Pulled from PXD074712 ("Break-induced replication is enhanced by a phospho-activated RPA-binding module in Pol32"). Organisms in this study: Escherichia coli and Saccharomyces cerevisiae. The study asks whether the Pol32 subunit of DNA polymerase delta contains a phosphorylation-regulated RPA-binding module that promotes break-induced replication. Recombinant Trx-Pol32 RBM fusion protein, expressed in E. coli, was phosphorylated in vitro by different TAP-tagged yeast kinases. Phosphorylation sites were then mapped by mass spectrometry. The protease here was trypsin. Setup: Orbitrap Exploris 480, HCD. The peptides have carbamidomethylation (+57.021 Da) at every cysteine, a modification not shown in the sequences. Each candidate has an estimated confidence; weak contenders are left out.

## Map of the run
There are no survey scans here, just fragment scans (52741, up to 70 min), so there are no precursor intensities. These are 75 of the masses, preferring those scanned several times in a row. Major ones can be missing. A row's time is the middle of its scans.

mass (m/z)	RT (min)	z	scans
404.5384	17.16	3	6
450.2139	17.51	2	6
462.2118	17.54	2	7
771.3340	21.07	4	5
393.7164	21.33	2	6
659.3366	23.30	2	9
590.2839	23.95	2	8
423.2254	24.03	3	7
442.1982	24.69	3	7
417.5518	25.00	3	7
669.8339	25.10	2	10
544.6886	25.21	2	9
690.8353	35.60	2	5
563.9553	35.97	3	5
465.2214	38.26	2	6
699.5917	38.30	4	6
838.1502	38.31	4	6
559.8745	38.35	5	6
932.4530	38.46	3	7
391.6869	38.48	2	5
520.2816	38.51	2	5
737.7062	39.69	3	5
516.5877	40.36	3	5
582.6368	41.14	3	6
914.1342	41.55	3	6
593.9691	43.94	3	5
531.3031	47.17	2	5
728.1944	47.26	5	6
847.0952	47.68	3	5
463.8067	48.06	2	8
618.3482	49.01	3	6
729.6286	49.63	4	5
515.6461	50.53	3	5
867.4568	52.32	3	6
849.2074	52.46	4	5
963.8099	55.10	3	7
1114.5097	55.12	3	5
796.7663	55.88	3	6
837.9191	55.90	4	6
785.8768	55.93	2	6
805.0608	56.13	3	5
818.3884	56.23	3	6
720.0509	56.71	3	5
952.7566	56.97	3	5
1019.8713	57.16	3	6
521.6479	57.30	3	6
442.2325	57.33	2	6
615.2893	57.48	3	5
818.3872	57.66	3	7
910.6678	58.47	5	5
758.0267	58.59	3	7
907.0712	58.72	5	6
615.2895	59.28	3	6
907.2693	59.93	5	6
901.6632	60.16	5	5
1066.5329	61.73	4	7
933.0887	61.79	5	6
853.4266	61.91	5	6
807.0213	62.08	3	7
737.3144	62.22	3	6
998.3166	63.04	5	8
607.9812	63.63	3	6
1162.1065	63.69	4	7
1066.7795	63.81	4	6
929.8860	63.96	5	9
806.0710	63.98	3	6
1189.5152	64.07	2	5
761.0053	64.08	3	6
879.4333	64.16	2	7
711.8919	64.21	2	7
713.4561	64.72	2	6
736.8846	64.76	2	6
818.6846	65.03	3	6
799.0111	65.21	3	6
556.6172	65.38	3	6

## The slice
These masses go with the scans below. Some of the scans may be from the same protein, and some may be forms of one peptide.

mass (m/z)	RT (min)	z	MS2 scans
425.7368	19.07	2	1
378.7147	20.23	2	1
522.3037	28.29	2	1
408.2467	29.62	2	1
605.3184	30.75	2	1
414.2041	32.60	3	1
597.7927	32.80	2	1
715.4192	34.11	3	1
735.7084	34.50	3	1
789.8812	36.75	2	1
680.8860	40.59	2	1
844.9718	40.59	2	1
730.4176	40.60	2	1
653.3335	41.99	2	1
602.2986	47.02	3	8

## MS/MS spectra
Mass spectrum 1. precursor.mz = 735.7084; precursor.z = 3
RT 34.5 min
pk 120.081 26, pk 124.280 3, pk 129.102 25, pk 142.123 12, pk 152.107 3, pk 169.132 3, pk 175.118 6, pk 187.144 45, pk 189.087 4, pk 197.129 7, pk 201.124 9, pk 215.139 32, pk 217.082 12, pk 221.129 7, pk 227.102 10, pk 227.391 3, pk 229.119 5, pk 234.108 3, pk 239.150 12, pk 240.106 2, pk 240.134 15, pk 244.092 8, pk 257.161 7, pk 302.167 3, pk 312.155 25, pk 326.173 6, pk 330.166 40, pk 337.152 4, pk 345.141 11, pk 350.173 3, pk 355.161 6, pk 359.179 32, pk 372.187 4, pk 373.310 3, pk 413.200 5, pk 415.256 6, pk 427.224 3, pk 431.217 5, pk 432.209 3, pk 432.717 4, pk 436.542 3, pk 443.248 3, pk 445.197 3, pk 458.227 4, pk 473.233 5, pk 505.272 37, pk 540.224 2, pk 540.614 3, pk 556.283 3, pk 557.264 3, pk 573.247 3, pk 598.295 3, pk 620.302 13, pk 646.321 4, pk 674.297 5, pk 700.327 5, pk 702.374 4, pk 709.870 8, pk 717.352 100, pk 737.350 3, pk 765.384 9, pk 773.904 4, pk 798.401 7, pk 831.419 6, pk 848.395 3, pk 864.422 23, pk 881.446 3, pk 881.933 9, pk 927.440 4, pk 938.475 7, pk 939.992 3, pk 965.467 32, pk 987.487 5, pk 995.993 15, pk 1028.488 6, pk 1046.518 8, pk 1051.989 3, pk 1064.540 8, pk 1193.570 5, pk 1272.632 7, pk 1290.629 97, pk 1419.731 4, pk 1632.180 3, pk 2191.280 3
Peptide: unassigned

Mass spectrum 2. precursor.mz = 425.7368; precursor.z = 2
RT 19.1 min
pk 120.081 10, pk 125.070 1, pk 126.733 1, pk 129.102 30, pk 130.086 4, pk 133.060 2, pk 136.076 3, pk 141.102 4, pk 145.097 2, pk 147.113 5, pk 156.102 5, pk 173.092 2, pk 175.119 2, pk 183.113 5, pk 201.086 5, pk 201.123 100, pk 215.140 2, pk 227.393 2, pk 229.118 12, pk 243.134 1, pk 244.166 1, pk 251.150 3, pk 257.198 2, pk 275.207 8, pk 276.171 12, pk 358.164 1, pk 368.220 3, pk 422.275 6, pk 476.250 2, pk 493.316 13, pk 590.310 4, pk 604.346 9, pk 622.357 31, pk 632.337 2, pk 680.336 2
Peptide: DIEAFKK (confidence 99%)
Assigned peaks:
120.081	imm(F)
129.102	y1-H2O
130.086	y1-NH3
147.113	y1
173.092	internal EA-CO
201.086	internal EA
201.123	a2
215.140	internal IE-CO
229.118	b2
243.134	internal IE
257.198	y2-H2O
275.207	y2
276.171	internal FK
358.164	b3
368.220	y6++
422.275	y3
476.250	internal EAFK
493.316	y4
604.346	y5-H2O
622.357	y5

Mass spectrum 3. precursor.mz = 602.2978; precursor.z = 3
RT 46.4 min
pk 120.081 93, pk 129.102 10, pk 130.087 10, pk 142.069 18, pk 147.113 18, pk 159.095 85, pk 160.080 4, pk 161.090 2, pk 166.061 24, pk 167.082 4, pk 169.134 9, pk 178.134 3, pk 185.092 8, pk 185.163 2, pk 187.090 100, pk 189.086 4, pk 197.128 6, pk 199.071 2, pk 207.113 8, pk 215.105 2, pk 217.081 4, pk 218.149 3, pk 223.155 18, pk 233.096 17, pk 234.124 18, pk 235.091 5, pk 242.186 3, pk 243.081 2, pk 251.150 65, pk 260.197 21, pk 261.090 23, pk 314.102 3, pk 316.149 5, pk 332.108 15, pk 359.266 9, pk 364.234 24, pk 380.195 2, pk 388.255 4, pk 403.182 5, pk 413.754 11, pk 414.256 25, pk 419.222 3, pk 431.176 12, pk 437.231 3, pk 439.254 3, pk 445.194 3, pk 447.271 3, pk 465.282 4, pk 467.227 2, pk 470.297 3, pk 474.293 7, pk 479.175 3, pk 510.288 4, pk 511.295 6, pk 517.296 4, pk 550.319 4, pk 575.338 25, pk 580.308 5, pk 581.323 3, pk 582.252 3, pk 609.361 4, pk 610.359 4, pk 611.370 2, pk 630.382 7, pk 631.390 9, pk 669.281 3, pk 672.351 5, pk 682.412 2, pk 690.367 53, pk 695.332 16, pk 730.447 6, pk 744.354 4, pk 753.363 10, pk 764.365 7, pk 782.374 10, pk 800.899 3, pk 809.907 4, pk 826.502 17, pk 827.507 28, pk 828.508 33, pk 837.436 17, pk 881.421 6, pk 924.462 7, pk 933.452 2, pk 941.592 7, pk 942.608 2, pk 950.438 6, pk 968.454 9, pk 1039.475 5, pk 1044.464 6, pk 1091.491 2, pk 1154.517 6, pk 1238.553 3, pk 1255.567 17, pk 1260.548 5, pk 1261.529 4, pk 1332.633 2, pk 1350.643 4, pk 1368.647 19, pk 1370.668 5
Peptide: IIHWTDDSFDTDVLK (confidence 70%); IHIWTDDSFDTDVLK (confidence 5%)
These differ by one swap of neighbours.
Assigned peaks (top candidate):
120.081	imm(F)
129.102	y1-H2O
130.087	y1-NH3
147.113	y1
242.186	y2-H2O
260.197	y2
316.149	internal TDV
332.108	internal TDD
359.266	y3
364.234	b3
419.222	y7++
431.176	internal DTDV
437.231	internal IHW
474.293	y4
479.175	internal FDTD
550.319	b4
575.338	y5
672.351	y6-H2O
690.367	y6
837.436	y7
881.421	b7
924.462	y8
950.438	b8-H2O
968.454	b8
1154.517	y10
1238.553	y11-NH3
1255.567	y11

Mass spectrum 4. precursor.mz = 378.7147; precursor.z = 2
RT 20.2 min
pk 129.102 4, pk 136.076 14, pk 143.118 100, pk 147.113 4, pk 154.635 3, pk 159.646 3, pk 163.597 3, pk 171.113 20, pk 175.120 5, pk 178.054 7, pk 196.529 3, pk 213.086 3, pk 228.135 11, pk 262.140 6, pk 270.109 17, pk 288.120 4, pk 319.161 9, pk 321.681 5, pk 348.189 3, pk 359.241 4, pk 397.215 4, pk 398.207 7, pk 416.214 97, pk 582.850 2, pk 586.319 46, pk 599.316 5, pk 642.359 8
Peptide: AVGLPGDK (confidence 99%)
Assigned peaks:
129.102	y1-H2O
143.118	a2
147.113	y1
171.113	b2
228.135	b3
262.140	y2
270.109	internal PGD
319.161	y3
398.207	y4-H2O
416.214	y4
586.319	y6

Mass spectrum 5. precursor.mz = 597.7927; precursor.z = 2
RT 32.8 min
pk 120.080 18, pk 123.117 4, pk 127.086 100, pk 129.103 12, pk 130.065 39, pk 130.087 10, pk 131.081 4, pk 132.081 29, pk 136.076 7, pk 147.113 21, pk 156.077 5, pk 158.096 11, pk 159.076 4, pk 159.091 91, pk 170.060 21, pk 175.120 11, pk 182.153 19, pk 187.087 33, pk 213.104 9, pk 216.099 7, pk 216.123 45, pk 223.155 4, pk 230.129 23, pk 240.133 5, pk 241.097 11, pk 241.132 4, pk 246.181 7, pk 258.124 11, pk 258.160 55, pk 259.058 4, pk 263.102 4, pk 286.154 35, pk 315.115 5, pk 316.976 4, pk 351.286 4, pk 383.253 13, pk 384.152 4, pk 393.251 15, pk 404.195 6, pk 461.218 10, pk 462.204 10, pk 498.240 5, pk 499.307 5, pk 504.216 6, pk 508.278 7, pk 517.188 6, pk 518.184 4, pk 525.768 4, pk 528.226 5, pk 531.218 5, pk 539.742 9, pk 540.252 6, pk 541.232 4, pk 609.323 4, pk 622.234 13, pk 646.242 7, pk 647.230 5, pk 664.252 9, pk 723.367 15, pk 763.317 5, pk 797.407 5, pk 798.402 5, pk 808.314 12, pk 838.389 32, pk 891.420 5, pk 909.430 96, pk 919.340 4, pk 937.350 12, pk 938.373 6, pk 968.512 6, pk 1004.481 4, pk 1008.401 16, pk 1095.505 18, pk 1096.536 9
Peptide: VWADNTDFVK (confidence 99%)
Assigned peaks:
120.080	imm(F)
129.103	y1-H2O
130.087	y1-NH3
147.113	y1
159.091	imm(W)
216.099	internal NT
230.129	internal WA-CO
246.181	y2
258.124	internal WA
258.160	a2
263.102	internal DF
286.154	b2
393.251	y3
508.278	y4
539.742	y9-NH3++
609.323	y5
723.367	y6
838.389	y7
891.420	y8-H2O
909.430	y8
1095.505	y9

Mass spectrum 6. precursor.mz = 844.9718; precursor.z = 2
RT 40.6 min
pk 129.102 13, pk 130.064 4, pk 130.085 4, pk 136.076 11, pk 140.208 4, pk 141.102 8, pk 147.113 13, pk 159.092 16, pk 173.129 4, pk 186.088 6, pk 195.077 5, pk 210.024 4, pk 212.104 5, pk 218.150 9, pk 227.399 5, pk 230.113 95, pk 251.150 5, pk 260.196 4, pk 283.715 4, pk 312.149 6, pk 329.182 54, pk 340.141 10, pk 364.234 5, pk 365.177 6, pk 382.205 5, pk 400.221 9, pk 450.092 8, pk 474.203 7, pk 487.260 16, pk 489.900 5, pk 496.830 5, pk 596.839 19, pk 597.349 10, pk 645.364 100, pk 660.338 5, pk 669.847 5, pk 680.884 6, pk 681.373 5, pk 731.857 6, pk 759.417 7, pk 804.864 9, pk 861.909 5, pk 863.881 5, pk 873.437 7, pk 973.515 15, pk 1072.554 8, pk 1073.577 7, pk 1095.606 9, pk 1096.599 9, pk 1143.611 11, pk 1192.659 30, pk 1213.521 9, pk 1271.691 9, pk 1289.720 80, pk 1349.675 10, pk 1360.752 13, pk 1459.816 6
Peptide: TQVAPPGVTAHVVDVAK (confidence 90%)
Assigned peaks:
129.102	y1-H2O
130.085	y1-NH3
147.113	y1
212.104	b2-H2O
218.150	y2
230.113	b2
329.182	b3
382.205	b4-H2O
400.221	b4
596.839	y12++
645.364	y13++
680.884	y14++
1095.606	y11
1192.659	y12
1271.691	y13-H2O
1289.720	y13
1360.752	y14
1459.816	y15

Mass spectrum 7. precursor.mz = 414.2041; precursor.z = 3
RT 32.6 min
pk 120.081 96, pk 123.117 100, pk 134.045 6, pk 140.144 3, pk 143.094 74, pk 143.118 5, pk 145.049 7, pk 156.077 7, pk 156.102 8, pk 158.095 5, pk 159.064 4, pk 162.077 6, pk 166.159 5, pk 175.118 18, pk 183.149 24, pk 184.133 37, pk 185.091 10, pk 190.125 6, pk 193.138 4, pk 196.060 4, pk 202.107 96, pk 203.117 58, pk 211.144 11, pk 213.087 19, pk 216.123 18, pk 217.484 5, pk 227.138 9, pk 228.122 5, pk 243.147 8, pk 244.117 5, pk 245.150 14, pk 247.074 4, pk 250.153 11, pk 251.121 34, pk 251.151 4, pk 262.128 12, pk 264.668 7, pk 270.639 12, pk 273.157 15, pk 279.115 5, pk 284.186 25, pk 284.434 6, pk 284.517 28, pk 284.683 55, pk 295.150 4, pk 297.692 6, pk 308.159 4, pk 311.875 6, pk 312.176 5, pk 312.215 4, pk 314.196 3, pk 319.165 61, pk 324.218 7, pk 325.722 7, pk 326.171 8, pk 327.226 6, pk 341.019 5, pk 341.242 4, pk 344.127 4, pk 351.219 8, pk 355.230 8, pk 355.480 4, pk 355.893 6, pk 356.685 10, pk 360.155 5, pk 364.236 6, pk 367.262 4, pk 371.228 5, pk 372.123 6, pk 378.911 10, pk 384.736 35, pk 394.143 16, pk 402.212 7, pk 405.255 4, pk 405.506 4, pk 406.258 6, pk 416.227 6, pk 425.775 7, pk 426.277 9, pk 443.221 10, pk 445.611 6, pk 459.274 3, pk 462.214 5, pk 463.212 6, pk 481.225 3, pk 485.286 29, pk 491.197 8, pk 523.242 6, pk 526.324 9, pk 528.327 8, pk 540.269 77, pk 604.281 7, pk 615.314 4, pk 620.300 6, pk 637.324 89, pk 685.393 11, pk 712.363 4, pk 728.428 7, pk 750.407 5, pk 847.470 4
Peptide: FMDPLPPMHR (confidence 99%)
Assigned peaks:
120.081	imm(F)
158.095	y1-NH3
175.118	y1
251.121	a2
262.128	y4-NH3++
270.639	y4++
279.115	b2
295.150	y2-NH3
312.176	y2
319.165	y5++
326.171	internal DPL
344.127	internal MDP
394.143	b3
443.221	y3
463.212	internal PPMH
491.197	b4
523.242	y4-NH3
540.269	y4
604.281	b5
620.300	y5-NH3
637.324	y5
750.407	y6
847.470	y7

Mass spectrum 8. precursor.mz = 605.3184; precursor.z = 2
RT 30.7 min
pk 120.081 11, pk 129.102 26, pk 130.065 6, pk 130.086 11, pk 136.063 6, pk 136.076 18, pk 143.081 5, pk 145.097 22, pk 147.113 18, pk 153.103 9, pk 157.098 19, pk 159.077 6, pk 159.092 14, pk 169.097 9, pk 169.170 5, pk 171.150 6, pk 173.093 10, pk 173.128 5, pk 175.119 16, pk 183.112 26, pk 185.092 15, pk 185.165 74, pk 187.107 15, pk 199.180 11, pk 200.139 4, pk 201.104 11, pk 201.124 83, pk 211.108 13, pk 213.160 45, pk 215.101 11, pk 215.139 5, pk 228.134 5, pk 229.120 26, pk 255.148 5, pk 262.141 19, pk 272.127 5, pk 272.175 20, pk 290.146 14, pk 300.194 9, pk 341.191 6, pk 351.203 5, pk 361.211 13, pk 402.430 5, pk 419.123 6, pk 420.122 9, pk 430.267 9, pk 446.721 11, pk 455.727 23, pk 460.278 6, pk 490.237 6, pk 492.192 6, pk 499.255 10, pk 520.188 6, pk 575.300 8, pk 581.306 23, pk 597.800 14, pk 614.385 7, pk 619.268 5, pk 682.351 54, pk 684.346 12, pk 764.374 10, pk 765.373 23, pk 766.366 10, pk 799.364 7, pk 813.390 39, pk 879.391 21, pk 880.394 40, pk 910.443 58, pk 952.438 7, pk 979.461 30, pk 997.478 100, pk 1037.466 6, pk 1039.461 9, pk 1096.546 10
Peptide: IVSPMTGYVSR (confidence 99%)
Assigned peaks:
136.076	imm(Y)
157.098	internal SP-CO
159.077	internal TG
169.097	internal VS-H2O
175.119	y1
185.092	internal SP
185.165	a2
187.107	internal VS
213.160	b2
300.194	b3
446.721	y8-H2O++
455.727	y8++
490.237	y9-H2O++
581.306	y5
682.351	y6
813.390	y7
910.443	y8
979.461	y9-H2O
997.478	y9
1096.546	y10

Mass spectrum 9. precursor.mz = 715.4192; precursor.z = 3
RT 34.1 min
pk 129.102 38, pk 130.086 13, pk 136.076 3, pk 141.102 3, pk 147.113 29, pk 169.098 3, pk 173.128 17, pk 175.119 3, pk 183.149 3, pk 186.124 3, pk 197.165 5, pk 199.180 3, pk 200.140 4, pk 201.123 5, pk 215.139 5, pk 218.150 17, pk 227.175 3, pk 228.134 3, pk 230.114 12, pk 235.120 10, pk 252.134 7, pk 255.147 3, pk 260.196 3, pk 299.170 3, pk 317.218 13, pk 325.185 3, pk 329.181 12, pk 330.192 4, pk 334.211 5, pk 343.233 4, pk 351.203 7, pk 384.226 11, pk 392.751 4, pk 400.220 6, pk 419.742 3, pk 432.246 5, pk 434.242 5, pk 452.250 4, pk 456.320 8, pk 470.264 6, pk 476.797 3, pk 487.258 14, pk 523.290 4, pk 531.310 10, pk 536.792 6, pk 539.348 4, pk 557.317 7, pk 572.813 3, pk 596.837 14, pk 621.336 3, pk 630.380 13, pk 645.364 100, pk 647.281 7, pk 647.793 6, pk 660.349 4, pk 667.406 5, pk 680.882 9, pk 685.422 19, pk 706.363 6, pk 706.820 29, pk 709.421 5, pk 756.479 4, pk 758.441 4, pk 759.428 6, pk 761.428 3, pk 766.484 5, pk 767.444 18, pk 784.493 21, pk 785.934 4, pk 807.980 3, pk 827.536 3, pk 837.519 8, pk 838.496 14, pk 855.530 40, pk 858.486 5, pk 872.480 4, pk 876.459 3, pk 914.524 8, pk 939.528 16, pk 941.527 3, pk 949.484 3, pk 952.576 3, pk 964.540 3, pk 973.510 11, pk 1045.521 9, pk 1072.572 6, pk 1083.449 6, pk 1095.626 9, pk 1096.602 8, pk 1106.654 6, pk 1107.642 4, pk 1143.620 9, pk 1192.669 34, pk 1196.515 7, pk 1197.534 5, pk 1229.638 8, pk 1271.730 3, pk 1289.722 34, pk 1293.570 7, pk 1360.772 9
Against scan 6, the neutral mass is about 455.31 Da heavier. The peaks in common include scan 6's y2, y11, y12, y12++, y13, y13++, y14 and y14++. Shifted by that mass: that scan's b2 to 685.422 (b6 here), b3 to 784.493 (b7 here), b4 to 855.530 (b8 here).
Peptide: KTLLTQVAPPGVTAHVVDVAK (confidence 99%)
Assigned peaks:
129.102	y1-H2O
130.086	y1-NH3
141.102	internal AP-CO
147.113	y1
169.098	internal AP
199.180	internal LL-CO
200.140	y2-H2O
201.123	y2-NH3
215.139	internal TL
218.150	y2
227.175	internal LL
228.134	internal QV
230.114	internal TQ
252.134	internal PPG
299.170	internal QVA
317.218	y3
329.181	internal TQV
334.211	b6-H2O++
343.233	b3
351.203	internal PPGV
384.226	y7++
392.751	b7++
400.220	internal TQVA
419.742	y8++
432.246	y4
452.250	internal PPGVT
456.320	b4
470.264	y9++
476.797	b9++
523.290	internal PPGVTA
531.310	y5
539.348	b5-H2O
596.837	y12++
630.380	y6
645.364	y13++
667.406	b6-H2O
680.882	y14++
685.422	b6
709.421	parent-H2O+++
766.484	b7-H2O
767.444	y7
784.493	b7
785.934	y16-NH3++
827.536	a8
837.519	b8-H2O
838.496	b8-NH3
855.530	b8
914.524	b18++
939.528	y9
952.576	b9
1095.626	y11
1106.654	b11
1192.669	y12
1271.730	y13-H2O
1289.722	y13
1360.772	y14

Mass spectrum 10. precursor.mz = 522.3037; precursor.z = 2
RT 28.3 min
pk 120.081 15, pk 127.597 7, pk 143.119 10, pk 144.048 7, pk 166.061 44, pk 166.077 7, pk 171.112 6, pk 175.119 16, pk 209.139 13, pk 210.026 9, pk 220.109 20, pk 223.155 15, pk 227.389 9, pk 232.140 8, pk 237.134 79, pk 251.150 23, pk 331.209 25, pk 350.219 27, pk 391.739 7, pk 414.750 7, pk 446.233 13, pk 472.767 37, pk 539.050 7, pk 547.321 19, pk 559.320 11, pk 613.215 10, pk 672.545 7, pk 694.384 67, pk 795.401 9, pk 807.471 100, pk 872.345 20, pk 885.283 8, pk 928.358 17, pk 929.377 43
Peptide: VHLFSATLR (confidence 99%)
Assigned peaks:
120.081	imm(F)
175.119	y1
209.139	a2
223.155	internal HL-CO
237.134	b2
251.150	internal HL
350.219	b3
472.767	y8++
547.321	y5
694.384	y6
807.471	y7

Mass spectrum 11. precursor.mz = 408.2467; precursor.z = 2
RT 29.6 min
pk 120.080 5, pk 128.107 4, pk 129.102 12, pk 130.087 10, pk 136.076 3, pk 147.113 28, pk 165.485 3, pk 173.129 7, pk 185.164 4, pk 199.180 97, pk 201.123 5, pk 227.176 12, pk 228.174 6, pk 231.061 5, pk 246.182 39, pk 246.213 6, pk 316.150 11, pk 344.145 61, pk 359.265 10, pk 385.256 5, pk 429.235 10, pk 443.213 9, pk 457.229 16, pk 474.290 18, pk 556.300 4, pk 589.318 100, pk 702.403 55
Peptide: LIDDIVK (confidence 99%)
Assigned peaks:
129.102	y1-H2O
130.087	y1-NH3
147.113	y1
199.180	a2
227.176	b2
231.061	internal DD
246.182	y2
344.145	internal IDD
359.265	y3
429.235	a4
443.213	internal DDIV
457.229	b4
474.290	y4
589.318	y5
702.403	y6

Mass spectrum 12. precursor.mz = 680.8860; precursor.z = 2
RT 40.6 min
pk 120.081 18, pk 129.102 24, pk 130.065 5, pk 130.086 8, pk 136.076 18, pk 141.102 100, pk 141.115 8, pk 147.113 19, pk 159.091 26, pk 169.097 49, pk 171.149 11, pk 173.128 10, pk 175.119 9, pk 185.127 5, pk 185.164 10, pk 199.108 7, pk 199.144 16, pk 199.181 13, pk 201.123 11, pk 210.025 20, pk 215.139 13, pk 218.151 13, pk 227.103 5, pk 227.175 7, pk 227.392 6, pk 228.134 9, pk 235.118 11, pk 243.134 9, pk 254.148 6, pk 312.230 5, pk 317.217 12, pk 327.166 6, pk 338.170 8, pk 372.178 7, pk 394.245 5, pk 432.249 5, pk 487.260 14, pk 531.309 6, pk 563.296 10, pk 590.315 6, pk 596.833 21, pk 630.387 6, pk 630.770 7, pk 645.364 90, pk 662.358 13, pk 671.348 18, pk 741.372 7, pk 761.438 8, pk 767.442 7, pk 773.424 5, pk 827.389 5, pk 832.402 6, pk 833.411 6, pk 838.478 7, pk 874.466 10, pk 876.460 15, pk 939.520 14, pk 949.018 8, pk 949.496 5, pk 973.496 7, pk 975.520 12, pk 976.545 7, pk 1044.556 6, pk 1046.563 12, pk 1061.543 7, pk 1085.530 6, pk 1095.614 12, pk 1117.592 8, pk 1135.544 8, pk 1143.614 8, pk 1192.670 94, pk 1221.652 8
Compared with scan 6, the neutral mass is about 328.17 Da lighter. Shared peaks include that scan's y1, y2, y11, y12, y12++ and y13++.
Peptide: APPGVTAHVVDVAK (confidence 99%)
Assigned peaks:
129.102	y1-H2O
130.086	y1-NH3
141.102	a2
147.113	y1
169.097	b2
171.149	internal VV-CO
199.144	internal VV
201.123	y2-NH3
218.151	y2
254.148	internal PGV
317.217	y3
432.249	y4
531.309	y5
563.296	b12-H2O++
596.833	y12++
630.387	y6
645.364	y13++
767.442	y7
838.478	y8
939.520	y9
1044.556	b11
1095.614	y11
1143.614	b12
1192.670	y12

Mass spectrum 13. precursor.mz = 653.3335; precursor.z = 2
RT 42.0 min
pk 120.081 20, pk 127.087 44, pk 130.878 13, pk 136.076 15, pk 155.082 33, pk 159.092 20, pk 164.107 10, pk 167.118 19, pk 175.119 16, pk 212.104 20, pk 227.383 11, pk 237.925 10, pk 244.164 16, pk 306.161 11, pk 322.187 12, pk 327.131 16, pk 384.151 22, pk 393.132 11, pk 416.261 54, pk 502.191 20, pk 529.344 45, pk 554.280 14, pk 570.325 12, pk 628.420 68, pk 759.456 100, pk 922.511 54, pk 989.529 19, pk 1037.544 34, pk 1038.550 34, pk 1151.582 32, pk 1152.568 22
Peptide: GPNDYMVIGLAR (confidence 99%)
Assigned peaks:
127.087	a2
136.076	imm(Y)
155.082	b2
175.119	y1
212.104	internal PN
327.131	internal PND
384.151	b4
416.261	y4
529.344	y5
628.420	y6
759.456	y7
922.511	y8
1037.544	y9
1038.550	y9 isotope
1151.582	y10

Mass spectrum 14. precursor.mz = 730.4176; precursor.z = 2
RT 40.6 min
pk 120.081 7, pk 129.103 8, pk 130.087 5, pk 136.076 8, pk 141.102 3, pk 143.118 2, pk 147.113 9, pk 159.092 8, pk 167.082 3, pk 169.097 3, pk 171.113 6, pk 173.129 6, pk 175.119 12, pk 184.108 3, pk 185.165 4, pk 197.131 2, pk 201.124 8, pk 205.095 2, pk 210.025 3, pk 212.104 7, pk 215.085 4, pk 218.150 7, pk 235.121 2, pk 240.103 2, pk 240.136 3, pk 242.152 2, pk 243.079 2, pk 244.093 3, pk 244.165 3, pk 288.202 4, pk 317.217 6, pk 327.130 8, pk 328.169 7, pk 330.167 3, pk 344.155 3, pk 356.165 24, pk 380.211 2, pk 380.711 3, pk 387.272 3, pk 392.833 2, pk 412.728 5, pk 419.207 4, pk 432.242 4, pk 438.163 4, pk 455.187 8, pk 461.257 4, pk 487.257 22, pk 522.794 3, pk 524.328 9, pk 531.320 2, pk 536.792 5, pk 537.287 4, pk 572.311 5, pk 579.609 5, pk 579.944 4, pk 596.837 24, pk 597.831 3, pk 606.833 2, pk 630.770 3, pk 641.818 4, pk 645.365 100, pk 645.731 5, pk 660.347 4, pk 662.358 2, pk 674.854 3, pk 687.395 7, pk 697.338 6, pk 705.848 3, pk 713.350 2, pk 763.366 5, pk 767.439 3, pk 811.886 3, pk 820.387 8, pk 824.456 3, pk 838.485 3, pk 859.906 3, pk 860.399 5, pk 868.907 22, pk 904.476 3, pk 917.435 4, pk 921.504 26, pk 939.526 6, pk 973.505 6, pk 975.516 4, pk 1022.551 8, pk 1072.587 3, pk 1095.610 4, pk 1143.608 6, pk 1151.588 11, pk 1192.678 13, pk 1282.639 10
Against scan 12, this peptide measures about 99.06 Da heavier. Recurring here: scan 12's y5, y7, y8, y9, y11, y12, y12++ and y13++. Shifted by that mass: scan 12's b11 to 1143.608 (b12 here).
Peptide: VAPPGVTAHVVDVAK (confidence 99%)
Assigned peaks:
129.103	y1-H2O
130.087	y1-NH3
143.118	a2
147.113	y1
171.113	b2
201.124	y2-NH3
218.150	y2
317.217	y3
432.242	y4
461.257	y9-H2O++
531.320	y5
572.311	b12++
596.837	y12++
645.365	y13++
767.439	y7
838.485	y8
921.504	y9-H2O
939.526	y9
1095.610	y11
1143.608	b12
1192.678	y12

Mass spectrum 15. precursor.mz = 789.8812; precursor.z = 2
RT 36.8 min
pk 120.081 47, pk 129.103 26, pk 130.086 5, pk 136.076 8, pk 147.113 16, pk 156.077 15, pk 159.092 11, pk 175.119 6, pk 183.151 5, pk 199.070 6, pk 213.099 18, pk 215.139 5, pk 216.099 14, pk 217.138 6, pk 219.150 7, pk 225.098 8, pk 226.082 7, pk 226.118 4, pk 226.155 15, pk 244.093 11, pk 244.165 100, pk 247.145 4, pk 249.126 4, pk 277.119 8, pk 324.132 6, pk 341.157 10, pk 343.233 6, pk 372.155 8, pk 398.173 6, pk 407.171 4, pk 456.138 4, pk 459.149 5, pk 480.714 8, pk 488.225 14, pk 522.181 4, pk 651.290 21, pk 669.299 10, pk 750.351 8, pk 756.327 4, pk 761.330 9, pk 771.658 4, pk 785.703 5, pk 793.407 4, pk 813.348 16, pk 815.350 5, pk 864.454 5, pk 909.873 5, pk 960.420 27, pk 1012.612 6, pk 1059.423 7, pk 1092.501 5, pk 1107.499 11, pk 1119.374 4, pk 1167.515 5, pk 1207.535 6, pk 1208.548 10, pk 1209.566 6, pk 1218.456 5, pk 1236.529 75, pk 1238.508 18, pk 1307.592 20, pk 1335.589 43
Peptide: RN[Ammonia-loss]GGEATSGFFEVPK (confidence 65%)
Assigned peaks:
120.081	imm(F)
129.103	y1-H2O
130.086	y1-NH3
147.113	y1
226.082	internal GGE-H2O
226.155	y2-H2O
244.093	internal GGE
244.165	y2
277.119	internal FE
343.233	y3
398.173	b9-H2O++
407.171	b9++
480.714	b10++
651.290	b7-H2O
669.299	b7
756.327	b8
813.348	b9
960.420	b10
1107.499	b11
1236.529	b12
1335.589	b13

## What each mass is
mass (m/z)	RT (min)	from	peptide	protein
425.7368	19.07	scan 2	DIEAFKK	manX
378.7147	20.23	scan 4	AVGLPGDK	lepB
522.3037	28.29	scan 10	VHLFSATLR	cydC
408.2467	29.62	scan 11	LIDDIVK	emrA
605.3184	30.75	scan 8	IVSPMTGYVSR	a variant or close relative of emrA
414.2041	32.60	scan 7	FMDPLPPMHR	ytfB
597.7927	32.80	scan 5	VWADNTDFVK	emrA
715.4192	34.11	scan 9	KTLLTQVAPPGVTAHVVDVAK	manX
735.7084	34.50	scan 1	unknown	-
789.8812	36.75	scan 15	RN[Ammonia-loss]GGEATSGFFEVPK (uncertain)	lepB, if the peptide is right
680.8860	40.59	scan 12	APPGVTAHVVDVAK	manX
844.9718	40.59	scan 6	TQVAPPGVTAHVVDVAK	manX
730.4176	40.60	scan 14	VAPPGVTAHVVDVAK	manX
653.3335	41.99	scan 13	GPNDYMVIGLAR	manX
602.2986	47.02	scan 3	IIHWTDDSFDTDVLK (uncertain)	-

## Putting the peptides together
- Scans 2, 6, 9, 12, 13 and 14: 6 peptides of PTS system mannose-specific EIIAB component (manX, P69799). These scans cover residues 157-168, 205-225 and 287-293 of its 323 residues.
- Scans 5, 8 and 11: 3 peptides of Multidrug export protein EmrA (emrA, P27303) or of its close relatives.